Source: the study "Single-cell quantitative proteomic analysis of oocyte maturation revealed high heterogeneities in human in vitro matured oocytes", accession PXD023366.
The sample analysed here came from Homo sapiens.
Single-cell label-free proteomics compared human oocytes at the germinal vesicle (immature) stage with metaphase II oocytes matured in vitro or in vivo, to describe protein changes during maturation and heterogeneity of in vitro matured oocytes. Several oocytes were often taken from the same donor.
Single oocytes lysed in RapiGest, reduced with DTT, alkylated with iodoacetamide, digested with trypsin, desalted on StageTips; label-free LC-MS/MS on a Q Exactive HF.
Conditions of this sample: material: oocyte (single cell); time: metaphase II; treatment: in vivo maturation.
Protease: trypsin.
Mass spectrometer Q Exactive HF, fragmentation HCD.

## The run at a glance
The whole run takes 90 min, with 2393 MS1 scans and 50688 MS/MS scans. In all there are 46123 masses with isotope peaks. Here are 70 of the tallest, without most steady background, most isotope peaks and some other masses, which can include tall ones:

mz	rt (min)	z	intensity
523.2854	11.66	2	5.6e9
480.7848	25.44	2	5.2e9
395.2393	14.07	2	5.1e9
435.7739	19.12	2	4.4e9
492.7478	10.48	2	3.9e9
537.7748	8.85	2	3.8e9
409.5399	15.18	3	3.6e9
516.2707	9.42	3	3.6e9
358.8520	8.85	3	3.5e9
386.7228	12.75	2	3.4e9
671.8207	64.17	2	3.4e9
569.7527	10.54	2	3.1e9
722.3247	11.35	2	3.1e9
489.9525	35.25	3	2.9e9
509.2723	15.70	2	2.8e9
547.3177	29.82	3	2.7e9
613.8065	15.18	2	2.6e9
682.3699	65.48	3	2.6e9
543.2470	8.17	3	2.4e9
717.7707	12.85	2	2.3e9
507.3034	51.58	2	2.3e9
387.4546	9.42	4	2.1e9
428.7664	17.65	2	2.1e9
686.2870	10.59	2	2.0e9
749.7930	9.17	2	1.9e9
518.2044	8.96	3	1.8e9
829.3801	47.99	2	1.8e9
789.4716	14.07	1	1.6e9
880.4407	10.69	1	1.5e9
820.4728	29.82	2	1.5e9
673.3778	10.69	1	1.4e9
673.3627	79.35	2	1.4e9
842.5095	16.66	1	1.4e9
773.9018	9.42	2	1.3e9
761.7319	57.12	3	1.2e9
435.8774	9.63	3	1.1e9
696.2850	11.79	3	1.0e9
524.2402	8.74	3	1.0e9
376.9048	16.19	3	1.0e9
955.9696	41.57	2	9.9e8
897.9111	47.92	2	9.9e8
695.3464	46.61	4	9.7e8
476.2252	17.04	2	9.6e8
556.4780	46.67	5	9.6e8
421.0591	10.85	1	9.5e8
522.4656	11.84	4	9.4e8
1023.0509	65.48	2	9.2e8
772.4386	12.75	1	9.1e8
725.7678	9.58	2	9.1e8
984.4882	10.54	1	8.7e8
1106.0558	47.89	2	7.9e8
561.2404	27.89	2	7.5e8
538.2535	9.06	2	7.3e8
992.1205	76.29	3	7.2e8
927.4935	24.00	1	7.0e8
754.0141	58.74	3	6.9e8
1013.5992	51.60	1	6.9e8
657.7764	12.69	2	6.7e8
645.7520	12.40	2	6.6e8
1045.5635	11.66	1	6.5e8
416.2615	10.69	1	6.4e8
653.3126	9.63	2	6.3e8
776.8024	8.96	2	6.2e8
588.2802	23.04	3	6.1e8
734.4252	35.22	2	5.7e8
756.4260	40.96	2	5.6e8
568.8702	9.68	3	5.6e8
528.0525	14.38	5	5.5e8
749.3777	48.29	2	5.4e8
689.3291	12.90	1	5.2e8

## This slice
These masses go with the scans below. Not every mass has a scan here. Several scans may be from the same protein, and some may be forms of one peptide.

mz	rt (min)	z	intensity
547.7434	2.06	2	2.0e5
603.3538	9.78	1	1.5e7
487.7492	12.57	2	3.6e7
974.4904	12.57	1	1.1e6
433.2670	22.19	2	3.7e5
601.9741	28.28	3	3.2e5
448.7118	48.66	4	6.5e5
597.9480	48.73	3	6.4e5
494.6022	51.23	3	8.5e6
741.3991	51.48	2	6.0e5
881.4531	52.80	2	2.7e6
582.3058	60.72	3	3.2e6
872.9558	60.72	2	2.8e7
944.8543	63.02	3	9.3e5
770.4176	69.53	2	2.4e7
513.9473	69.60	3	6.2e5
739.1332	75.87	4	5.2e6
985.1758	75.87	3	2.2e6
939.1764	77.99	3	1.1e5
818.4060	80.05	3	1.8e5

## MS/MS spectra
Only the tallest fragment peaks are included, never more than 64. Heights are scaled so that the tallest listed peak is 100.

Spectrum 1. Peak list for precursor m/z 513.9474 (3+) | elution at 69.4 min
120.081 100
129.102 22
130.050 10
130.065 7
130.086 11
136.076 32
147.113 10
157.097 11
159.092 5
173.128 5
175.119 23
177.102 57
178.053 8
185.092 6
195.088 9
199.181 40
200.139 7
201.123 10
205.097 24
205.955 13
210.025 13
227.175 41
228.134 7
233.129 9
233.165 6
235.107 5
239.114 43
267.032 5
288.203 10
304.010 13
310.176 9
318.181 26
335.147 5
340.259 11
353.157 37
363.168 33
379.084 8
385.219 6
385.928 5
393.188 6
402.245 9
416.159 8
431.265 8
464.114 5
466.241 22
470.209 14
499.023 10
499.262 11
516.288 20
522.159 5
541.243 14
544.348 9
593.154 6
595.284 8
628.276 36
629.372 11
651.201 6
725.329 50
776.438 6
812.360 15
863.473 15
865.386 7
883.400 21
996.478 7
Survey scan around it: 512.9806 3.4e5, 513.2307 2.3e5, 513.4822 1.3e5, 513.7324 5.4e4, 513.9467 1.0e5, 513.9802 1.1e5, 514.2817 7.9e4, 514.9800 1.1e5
Possible peptides:
- GFLLLLASPSAC[Carbamidomethyl]YK: 0.99
From: Inactive protein-arginine deiminase type-6 (PADI6, Q6TGC4)
Peak assignments: {"147.113": "y1+", "310.176": "y2+", "470.209": "y3+", "541.243": "y4+", "628.276": "y5+", "725.329": "y6+", "363.168": "y6++", "812.360": "y7+", "883.400": "y8+", "996.478": "y9+", "205.097": "b2+", "318.181": "b3+", "431.265": "b4+", "544.348": "b5+", "129.102": "y1-H2O+", "130.086": "y1-NH3+", "865.386": "y8-H2O+", "177.102": "a2+", "157.097": "internal SP-CO", "185.092": "internal SP", "199.181": "internal LL-CO", "227.175": "internal LL", "340.259": "internal LLL", "416.159": "internal PSAC[Carbamidomethyl]", "120.081": "Imm-F", "136.076": "Imm-Y"}

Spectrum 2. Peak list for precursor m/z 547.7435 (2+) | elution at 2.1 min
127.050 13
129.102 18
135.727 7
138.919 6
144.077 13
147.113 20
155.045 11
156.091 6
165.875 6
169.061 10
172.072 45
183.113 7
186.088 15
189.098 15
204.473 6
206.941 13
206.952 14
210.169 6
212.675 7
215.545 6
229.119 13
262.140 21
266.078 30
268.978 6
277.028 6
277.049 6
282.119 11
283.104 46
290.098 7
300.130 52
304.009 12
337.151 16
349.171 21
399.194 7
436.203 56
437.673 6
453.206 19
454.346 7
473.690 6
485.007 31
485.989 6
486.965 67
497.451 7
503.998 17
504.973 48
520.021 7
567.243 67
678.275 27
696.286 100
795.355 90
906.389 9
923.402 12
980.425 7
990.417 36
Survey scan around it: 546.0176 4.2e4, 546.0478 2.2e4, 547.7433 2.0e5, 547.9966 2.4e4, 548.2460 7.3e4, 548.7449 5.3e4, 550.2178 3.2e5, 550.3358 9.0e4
Possible peptides:
- NGQVEMSSDK: 0.99
From: Inactive protein-arginine deiminase type-6 (PADI6, Q6TGC4)
Peak assignments: {"147.113": "y1+", "262.140": "y2+", "349.171": "y3+", "436.203": "y4+", "567.243": "y5+", "696.286": "y6+", "795.355": "y7+", "980.425": "y9+", "172.072": "b2+", "300.130": "b3+", "399.194": "b4+", "129.102": "y1-H2O+", "678.275": "y6-H2O+", "906.389": "y8-NH3+", "453.206": "y8-H2O++", "155.045": "b2-NH3+", "282.119": "b3-H2O+", "283.104": "b3-NH3+", "144.077": "a2+", "186.088": "internal GQ", "229.119": "internal VE", "290.098": "internal SSD"}

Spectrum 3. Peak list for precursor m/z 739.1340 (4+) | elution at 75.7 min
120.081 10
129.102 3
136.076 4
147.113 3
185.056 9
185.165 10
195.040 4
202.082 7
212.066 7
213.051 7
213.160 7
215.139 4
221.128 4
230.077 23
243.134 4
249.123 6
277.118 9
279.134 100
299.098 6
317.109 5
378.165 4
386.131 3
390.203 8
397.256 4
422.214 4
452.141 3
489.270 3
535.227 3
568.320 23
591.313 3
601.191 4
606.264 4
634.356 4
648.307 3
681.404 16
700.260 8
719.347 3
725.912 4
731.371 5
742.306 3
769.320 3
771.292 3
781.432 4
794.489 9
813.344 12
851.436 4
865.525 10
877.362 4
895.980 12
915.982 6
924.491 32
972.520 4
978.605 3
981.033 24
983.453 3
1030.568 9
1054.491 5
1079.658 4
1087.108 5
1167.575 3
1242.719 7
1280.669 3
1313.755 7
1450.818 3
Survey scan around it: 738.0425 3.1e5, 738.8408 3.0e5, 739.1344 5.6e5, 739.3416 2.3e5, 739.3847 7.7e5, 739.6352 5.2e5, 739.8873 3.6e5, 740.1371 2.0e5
Possible peptides:
- DNSSTFELVLGPDQHAYTLALLGNHLK: 0.99
From: Inactive protein-arginine deiminase type-6 (PADI6, Q6TGC4)
Peak assignments: {"147.113": "y1+", "397.256": "y3+", "568.320": "y5+", "681.404": "y6+", "794.489": "y7+", "865.525": "y8+", "978.605": "y9+", "1079.658": "y10+", "1242.719": "y11+", "1313.755": "y12+", "1450.818": "y13+", "725.912": "y13++", "895.980": "y16++", "924.491": "y17++", "981.033": "y18++", "1030.568": "y19++", "1087.108": "y20++", "230.077": "b2+", "317.109": "b3+", "129.102": "y1-H2O+", "781.432": "y14-NH3++", "915.982": "y17-NH3++", "972.520": "y18-NH3++", "212.066": "b2-H2O+", "213.051": "b2-NH3+", "299.098": "b3-H2O+", "386.131": "b4-H2O+", "877.362": "b8-NH3+", "202.082": "a2+", "185.165": "internal LV-CO", "213.160": "internal LV", "215.139": "internal TL", "221.128": "internal TF-CO", "243.134": "internal EL", "249.123": "internal TF", "277.118": "internal FE", "378.165": "internal TFE", "390.203": "internal FEL", "422.214": "internal LGNH", "489.270": "internal FELV", "120.081": "Imm-F", "136.076": "Imm-Y"}

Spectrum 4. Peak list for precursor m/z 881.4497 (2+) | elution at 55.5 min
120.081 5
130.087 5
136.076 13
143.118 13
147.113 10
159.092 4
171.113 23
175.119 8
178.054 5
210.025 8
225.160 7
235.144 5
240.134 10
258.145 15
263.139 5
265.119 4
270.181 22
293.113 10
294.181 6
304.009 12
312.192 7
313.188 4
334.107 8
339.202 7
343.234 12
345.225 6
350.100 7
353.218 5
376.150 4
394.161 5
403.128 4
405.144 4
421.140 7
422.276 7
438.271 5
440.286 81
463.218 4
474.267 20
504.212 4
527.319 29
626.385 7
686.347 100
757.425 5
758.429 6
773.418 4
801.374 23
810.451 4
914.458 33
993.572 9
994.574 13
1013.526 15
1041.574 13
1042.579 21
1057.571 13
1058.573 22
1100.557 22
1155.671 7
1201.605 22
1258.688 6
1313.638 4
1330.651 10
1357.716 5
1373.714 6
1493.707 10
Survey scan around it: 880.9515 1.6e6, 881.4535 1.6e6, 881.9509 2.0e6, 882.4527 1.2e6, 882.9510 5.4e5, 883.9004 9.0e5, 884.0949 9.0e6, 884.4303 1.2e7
Possible peptides:
- VASMDSIGNLM[Oxidation]VSPPVK as its M+1 isotope: 0.40
- VASMDSIGN[Deamidated]LM[Oxidation]VSPPVK: 0.40
From: Inactive protein-arginine deiminase type-6 (PADI6, Q6TGC4), if the peptide is right
Peak assignments for the leading candidate: {"147.113": "y1+", "343.234": "y3+", "440.286": "y4+", "527.319": "y5+", "626.385": "y6+", "773.418": "y7+", "1057.571": "y10+", "171.113": "b2+", "258.145": "b3+", "504.212": "b5+", "130.087": "y1-NH3+", "422.276": "y4-H2O+", "993.572": "y10-CH4SO+", "240.134": "b3-H2O+", "143.118": "a2+", "294.181": "internal PPV", "334.107": "internal SMD", "405.144": "internal ASMD", "421.140": "internal SMDS", "994.574": "y10-CH4SO+ isotope", "1058.573": "y10+ isotope"}

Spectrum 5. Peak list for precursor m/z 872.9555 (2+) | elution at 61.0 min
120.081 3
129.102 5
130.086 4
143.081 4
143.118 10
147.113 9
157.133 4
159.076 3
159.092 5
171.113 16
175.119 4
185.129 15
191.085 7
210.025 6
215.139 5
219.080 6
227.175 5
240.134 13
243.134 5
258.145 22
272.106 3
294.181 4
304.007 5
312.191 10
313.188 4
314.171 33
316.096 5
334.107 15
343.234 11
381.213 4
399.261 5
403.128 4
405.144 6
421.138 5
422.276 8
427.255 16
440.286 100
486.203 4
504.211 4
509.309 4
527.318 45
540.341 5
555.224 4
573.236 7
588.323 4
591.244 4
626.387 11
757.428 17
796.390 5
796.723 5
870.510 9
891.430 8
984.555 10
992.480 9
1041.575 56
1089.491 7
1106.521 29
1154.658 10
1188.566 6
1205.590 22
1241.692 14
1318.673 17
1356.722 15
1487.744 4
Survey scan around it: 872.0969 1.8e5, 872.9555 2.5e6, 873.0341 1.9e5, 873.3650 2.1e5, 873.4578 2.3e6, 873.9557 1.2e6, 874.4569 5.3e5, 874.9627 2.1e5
Possible peptides:
- VASMDSIGNLMVSPPVK: 0.99
From: Inactive protein-arginine deiminase type-6 (PADI6, Q6TGC4)
Peak assignments: {"147.113": "y1+", "343.234": "y3+", "440.286": "y4+", "527.318": "y5+", "626.387": "y6+", "757.428": "y7+", "870.510": "y8+", "984.555": "y9+", "1041.575": "y10+", "1154.658": "y11+", "1241.692": "y12+", "1356.722": "y13+", "171.113": "b2+", "258.145": "b3+", "504.211": "b5+", "591.244": "b6+", "129.102": "y1-H2O+", "130.086": "y1-NH3+", "422.276": "y4-H2O+", "509.309": "y5-H2O+", "240.134": "b3-H2O+", "486.203": "b5-H2O+", "573.236": "b6-H2O+", "143.118": "a2+", "159.076": "internal AS", "191.085": "internal SM-CO", "219.080": "internal SM", "294.181": "internal PPV", "316.096": "internal SMD-H2O", "334.107": "internal SMD", "381.213": "internal VSPP", "405.144": "internal ASMD", "421.138": "internal SMDS"}

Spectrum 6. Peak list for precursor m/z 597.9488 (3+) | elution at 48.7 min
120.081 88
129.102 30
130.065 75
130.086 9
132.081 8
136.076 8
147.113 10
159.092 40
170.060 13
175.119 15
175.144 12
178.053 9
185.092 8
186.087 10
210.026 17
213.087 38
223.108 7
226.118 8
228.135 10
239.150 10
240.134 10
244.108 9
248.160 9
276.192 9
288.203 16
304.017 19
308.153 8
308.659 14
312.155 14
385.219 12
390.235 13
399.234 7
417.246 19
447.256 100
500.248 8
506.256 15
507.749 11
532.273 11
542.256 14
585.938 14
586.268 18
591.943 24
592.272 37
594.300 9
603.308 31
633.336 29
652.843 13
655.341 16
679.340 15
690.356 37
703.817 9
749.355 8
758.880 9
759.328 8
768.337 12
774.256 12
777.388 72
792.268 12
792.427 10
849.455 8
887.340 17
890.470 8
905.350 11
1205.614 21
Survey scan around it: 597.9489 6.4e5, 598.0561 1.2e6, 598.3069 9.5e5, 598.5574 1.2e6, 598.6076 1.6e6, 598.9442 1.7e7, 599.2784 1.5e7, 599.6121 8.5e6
Possible peptides:
- QKEGYGDALLFDELR and a potassium ion in place of a proton (+37.956 Da), position not fixed by the fragments: 0.90
From: Inactive protein-arginine deiminase type-6 (PADI6, Q6TGC4)
Peak assignments: {"175.119": "y1+", "288.203": "y2+", "417.246": "y3+", "532.273": "y4+", "679.340": "y5+", "792.427": "y6+", "703.817": "y12++", "768.337": "y13++", "399.234": "y3-H2O+", "239.150": "b2-H2O+", "240.134": "b2-NH3+", "120.081": "b2-H2O++", "185.092": "b3-NH3++", "591.943": "precursor-H2O+++", "592.272": "precursor-NH3+++", "136.076": "Imm-Y"}

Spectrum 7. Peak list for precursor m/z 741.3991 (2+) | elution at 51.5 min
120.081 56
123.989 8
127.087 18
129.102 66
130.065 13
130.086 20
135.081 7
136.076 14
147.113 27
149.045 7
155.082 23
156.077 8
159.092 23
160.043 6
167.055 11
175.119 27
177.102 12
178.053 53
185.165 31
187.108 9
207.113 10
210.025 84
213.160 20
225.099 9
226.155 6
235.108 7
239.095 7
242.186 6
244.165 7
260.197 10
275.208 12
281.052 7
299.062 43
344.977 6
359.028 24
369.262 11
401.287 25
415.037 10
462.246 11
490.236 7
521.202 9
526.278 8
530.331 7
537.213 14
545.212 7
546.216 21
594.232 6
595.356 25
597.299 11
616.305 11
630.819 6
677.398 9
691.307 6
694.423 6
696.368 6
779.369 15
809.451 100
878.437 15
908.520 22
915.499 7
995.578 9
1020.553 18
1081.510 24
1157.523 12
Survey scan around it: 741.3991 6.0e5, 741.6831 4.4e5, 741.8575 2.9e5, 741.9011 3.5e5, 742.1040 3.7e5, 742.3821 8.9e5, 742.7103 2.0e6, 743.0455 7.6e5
Possible peptides:
- SFARPYFPDLLR: 0.90
From: Inactive protein-arginine deiminase type-6 (PADI6, Q6TGC4)
Peak assignments: {"175.119": "y1+", "401.287": "y3+", "1020.553": "y8+", "235.108": "b2+", "462.246": "b4+", "1081.510": "b9+", "595.356": "y5-H2O+", "207.113": "a2+", "120.081": "Imm-F", "136.076": "Imm-Y"}

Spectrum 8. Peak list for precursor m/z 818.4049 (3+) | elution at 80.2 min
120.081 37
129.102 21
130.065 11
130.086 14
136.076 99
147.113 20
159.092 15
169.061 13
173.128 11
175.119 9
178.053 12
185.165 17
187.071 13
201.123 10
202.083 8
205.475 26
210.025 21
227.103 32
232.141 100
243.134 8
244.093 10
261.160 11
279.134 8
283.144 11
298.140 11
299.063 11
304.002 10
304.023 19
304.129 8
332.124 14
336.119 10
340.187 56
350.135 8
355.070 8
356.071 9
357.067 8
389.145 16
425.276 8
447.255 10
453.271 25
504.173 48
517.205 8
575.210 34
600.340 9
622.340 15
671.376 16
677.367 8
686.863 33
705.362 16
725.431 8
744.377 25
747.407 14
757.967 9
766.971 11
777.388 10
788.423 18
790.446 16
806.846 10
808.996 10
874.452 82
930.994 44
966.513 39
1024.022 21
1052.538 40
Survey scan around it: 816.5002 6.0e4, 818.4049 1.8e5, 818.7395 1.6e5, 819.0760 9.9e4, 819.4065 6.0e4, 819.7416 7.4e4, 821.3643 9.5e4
Possible peptides:
- EGYGDALLFDELRADQLLSN[Deamidated]GR: 0.98
From: Inactive protein-arginine deiminase type-6 (PADI6, Q6TGC4)
Peak assignments: {"175.119": "y1+", "232.141": "y2+", "788.423": "y7+", "622.340": "y11++", "686.863": "y12++", "744.377": "y13++", "874.452": "y15++", "930.994": "y16++", "966.513": "y17++", "1024.022": "y18++", "1052.538": "y19++", "187.071": "b2+", "350.135": "b3+", "169.061": "b2-H2O+", "332.124": "b3-H2O+", "389.145": "b4-H2O+", "504.173": "b5-H2O+", "575.210": "b6-H2O+", "173.128": "internal LS-CO", "201.123": "internal LS", "243.134": "internal EL", "244.093": "internal DQ", "261.160": "internal LF", "336.119": "internal YGD", "120.081": "Imm-F", "136.076": "Imm-Y"}

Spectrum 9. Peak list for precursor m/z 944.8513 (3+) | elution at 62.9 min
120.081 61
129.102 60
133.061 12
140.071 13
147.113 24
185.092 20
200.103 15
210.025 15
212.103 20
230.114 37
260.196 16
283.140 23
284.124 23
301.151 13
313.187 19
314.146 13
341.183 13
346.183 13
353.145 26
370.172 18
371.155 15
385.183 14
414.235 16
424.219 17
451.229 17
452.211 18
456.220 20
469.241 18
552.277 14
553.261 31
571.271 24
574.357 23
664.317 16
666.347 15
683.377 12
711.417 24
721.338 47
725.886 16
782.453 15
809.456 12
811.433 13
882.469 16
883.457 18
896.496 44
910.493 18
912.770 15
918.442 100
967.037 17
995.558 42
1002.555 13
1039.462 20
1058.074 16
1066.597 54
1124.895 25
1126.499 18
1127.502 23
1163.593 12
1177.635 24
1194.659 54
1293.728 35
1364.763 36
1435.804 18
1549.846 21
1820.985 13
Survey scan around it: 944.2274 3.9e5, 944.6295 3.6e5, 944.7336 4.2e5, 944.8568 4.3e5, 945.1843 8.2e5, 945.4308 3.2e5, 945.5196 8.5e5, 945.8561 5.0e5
Possible peptides:
- QTASVTLQAIAAQNAAVQAVNAHSNILK: 0.99
From: MICOS complex subunit MIC60 (IMMT, Q16891)
Peak assignments: {"147.113": "y1+", "260.196": "y2+", "574.357": "y5+", "711.417": "y6+", "782.453": "y7+", "896.496": "y8+", "995.558": "y9+", "1066.597": "y10+", "1194.659": "y11+", "1293.728": "y12+", "1364.763": "y13+", "1435.804": "y14+", "1549.846": "y15+", "910.493": "y18++", "967.037": "y19++", "1002.555": "y20++", "230.114": "b2+", "301.151": "b3+", "129.102": "y1-H2O+", "1177.635": "y11-NH3+", "1058.074": "y21-NH3++", "212.103": "b2-H2O+", "283.140": "b3-H2O+", "284.124": "b3-NH3+", "370.172": "b4-H2O+", "371.155": "b4-NH3+", "469.241": "b5-H2O+", "571.271": "b6-NH3+", "683.377": "b7-H2O+", "811.433": "b8-H2O+", "882.469": "b9-H2O+", "883.457": "b9-NH3+", "200.103": "internal QA", "313.187": "internal LQA", "314.146": "internal AQN", "385.183": "internal AAQN", "414.235": "internal TLQA"}

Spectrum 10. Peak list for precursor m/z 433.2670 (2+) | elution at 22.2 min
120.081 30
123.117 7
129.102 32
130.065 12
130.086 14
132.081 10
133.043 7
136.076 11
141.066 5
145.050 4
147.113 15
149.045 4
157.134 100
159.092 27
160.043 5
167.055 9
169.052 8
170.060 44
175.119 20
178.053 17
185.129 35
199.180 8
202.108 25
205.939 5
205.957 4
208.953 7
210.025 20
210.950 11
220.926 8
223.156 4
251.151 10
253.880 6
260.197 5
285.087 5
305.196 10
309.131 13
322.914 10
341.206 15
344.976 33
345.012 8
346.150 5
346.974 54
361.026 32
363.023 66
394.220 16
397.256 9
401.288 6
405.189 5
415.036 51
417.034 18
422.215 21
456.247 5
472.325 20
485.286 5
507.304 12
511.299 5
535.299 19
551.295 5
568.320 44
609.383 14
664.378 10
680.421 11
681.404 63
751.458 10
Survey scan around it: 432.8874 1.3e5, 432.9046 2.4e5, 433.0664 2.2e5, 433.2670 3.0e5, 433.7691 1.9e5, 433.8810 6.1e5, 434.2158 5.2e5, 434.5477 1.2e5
Compared with scan 3, the neutral mass is about 2087.99 Da lighter. Shared peaks include scan 3's y1+, y3+, y5+ and y6+.
Possible peptides:
- ALLGNHLK: 0.99
From: Inactive protein-arginine deiminase type-6 (PADI6, Q6TGC4)
Peak assignments: {"147.113": "y1+", "260.197": "y2+", "397.256": "y3+", "511.299": "y4+", "568.320": "y5+", "681.404": "y6+", "341.206": "y6++", "185.129": "b2+", "129.102": "y1-H2O+", "130.086": "y1-NH3+", "551.295": "y5-NH3+", "664.378": "y6-NH3+", "157.134": "a2+", "309.131": "internal GNH", "422.215": "internal LGNH"}

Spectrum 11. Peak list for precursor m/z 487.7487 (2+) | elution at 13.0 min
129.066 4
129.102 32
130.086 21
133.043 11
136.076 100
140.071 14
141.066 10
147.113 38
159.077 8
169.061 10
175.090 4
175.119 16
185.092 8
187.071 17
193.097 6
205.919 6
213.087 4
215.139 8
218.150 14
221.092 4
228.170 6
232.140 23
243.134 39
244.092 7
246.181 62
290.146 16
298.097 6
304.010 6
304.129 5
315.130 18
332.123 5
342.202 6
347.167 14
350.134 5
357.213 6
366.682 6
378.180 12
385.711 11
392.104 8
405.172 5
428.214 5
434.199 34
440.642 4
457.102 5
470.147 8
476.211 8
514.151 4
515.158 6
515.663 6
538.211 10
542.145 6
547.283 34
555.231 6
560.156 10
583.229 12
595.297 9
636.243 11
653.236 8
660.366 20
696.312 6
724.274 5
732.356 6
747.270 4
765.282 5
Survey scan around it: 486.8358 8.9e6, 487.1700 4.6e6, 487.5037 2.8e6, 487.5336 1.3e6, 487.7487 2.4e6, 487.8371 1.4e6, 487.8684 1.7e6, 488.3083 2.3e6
Possible peptides:
- ADQLLSN[Deamidated]GR: 0.99
From: Inactive protein-arginine deiminase type-6 (PADI6, Q6TGC4)
Peak assignments: {"175.119": "y1+", "232.140": "y2+", "347.167": "y3+", "434.199": "y4+", "547.283": "y5+", "660.366": "y6+", "187.071": "b2+", "315.130": "b3+", "428.214": "b4+", "385.711": "y7-H2O++", "169.061": "b2-H2O+", "159.077": "a2+"}

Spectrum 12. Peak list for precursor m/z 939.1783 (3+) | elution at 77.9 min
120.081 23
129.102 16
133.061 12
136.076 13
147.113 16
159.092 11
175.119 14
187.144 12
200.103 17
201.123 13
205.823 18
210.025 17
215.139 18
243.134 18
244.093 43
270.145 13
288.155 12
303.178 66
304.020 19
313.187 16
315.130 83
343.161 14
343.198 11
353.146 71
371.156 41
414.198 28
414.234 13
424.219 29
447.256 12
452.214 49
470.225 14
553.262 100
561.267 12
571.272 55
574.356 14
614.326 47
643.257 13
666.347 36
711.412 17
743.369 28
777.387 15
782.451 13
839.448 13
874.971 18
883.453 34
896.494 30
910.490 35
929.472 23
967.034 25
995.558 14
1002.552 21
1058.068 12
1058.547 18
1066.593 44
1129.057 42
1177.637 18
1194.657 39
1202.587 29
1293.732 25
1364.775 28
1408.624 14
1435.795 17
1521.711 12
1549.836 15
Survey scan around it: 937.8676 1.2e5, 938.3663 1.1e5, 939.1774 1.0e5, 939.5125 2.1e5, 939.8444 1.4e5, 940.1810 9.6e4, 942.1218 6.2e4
Relative to scan 9, this peptide measures about 17.02 Da lighter. Shared peaks include that scan's y11+, y12+, y13+, y14+, y15+, y18++, y19++ and y20++.
Possible peptides:
- [Gln->pyro-Glu]-QTASVTLQAIAAQNAAVQAVNAHSNILK: 0.99
From: MICOS complex subunit MIC60 (IMMT, Q16891)
Peak assignments: {"147.113": "y1+", "187.144": "y3++", "574.356": "y5+", "711.412": "y6+", "782.451": "y7+", "896.494": "y8+", "995.558": "y9+", "1066.593": "y10+", "1194.657": "y11+", "1293.732": "y12+", "1364.775": "y13+", "1435.795": "y14+", "1549.836": "y15+", "839.448": "y16++", "874.971": "y17++", "910.490": "y18++", "967.034": "y19++", "1002.552": "y20++", "371.156": "b4+", "470.225": "b5+", "571.272": "b6+", "883.453": "b9+", "129.102": "y1-H2O+", "1177.637": "y11-NH3+", "1058.068": "y21-NH3++", "353.146": "b4-H2O+", "452.214": "b5-H2O+", "553.262": "b6-H2O+", "666.347": "b7-H2O+", "343.161": "a4+", "200.103": "internal QA", "201.123": "internal VT", "215.139": "internal TL", "270.145": "internal SVT-H2O", "288.155": "internal SVT", "313.187": "internal LQA", "343.198": "internal TLQ", "414.234": "internal TLQA"}

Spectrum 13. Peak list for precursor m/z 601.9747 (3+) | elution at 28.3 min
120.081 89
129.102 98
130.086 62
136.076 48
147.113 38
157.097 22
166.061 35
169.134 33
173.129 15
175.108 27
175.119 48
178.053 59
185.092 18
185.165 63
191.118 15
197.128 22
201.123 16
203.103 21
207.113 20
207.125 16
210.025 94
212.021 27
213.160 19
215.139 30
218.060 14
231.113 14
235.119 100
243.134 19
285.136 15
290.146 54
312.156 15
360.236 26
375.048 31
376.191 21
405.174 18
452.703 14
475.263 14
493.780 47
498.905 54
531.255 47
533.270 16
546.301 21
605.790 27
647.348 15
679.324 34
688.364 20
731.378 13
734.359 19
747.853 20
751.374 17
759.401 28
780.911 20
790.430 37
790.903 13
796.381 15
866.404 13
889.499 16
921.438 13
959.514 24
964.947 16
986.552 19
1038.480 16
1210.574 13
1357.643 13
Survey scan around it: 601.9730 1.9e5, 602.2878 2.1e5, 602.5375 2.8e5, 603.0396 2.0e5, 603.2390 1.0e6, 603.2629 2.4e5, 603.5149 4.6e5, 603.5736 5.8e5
Possible peptides:
- VIPHFTATADAFKDDR: 0.99
From: Protein disulfide-isomerase A5 (PDIA5, Q14554)
Peak assignments: {"175.119": "y1+", "290.146": "y2+", "405.174": "y3+", "533.270": "y4+", "751.374": "y6+", "376.191": "y6++", "866.404": "y7+", "1038.480": "y9+", "1210.574": "y11+", "605.790": "y11++", "1357.643": "y12+", "679.324": "y12++", "747.853": "y13++", "498.905": "y13+++", "796.381": "y14++", "531.255": "y14+++", "213.160": "b2+", "185.165": "a2+", "120.081": "Imm-F"}

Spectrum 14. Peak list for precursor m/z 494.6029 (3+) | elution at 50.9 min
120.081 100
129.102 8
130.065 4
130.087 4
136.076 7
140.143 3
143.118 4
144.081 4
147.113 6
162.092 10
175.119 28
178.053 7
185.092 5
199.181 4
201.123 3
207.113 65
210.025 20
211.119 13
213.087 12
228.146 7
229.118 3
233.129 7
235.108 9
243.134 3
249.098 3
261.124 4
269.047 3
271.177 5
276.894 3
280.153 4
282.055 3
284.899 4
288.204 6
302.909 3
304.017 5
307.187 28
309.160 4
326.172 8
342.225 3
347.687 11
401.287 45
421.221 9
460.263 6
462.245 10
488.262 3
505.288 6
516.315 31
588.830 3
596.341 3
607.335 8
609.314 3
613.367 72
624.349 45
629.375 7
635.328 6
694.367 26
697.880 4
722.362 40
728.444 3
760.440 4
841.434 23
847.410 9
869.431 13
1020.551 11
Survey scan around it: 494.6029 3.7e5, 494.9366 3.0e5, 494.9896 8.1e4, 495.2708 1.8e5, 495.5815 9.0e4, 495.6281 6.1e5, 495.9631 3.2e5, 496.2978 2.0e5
Same neutral mass as scan 7, at another charge. The peaks in common include that scan's b2+, b4+, y1+, y3+ and y8+.
Possible peptides:
- SFARPYFPDLLR: 0.99
From: Inactive protein-arginine deiminase type-6 (PADI6, Q6TGC4)
Peak assignments: {"175.119": "y1+", "288.204": "y2+", "401.287": "y3+", "516.315": "y4+", "613.367": "y5+", "307.187": "y5++", "760.440": "y6+", "1020.551": "y8+", "588.830": "y9++", "624.349": "y10++", "697.880": "y11++", "235.108": "b2+", "462.245": "b4+", "280.153": "b5++", "722.362": "b6+", "869.431": "b7+", "271.177": "y2-NH3+", "596.341": "y5-NH3+", "207.113": "a2+", "694.367": "a6+", "841.434": "a7+", "185.092": "internal PD-CO", "201.123": "internal DL-CO", "213.087": "internal PD", "228.146": "internal AR", "229.118": "internal DL", "233.129": "internal PY-CO", "261.124": "internal PY", "326.172": "internal PDL", "488.262": "internal ARPY", "120.081": "Imm-F", "136.076": "Imm-Y"}

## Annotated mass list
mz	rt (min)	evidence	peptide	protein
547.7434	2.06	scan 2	NGQVEMSSDK	PADI6
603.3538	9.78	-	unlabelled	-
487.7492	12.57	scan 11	ADQLLSN[Deamidated]GR	PADI6
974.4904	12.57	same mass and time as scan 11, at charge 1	ADQLLSN[Deamidated]GR	PADI6
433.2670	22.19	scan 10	ALLGNHLK	PADI6
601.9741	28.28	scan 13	VIPHFTATADAFKDDR	PDIA5
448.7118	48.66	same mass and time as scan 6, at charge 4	QKEGYGDALLFDELR plus a potassium ion in place of a proton (+37.956 Da), site not determined	PADI6
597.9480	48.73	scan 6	QKEGYGDALLFDELR with a potassium ion in place of a proton (+37.956 Da); the site is not settled	PADI6
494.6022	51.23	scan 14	SFARPYFPDLLR	PADI6
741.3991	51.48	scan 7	SFARPYFPDLLR	PADI6
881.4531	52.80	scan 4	VASMDSIGNLM[Oxidation]VSPPVK as its M+1 isotope (only a guess)	PADI6, if the peptide is right
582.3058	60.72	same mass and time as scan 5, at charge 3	VASMDSIGNLMVSPPVK	PADI6
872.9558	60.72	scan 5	VASMDSIGNLMVSPPVK	PADI6
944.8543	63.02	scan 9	QTASVTLQAIAAQNAAVQAVNAHSNILK	IMMT
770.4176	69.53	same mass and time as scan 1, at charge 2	GFLLLLASPSAC[Carbamidomethyl]YK	PADI6
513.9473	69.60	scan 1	GFLLLLASPSAC[Carbamidomethyl]YK	PADI6
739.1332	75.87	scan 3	DNSSTFELVLGPDQHAYTLALLGNHLK	PADI6
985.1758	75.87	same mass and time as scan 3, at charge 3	DNSSTFELVLGPDQHAYTLALLGNHLK	PADI6
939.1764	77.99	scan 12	[Gln->pyro-Glu]-QTASVTLQAIAAQNAAVQAVNAHSNILK	IMMT
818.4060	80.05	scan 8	EGYGDALLFDELRADQLLSN[Deamidated]GR	PADI6

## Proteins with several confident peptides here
- Scans 1, 2, 3, 5, 6, 7, 8, 10, 11 and 14: 9 peptides of Inactive protein-arginine deiminase type-6 (PADI6, Q6TGC4). These scans cover residues 133-142, 228-254, 410-426, 499-512, 518-541 and 608-619 of its 694 residues. Scan 4 may belong here too.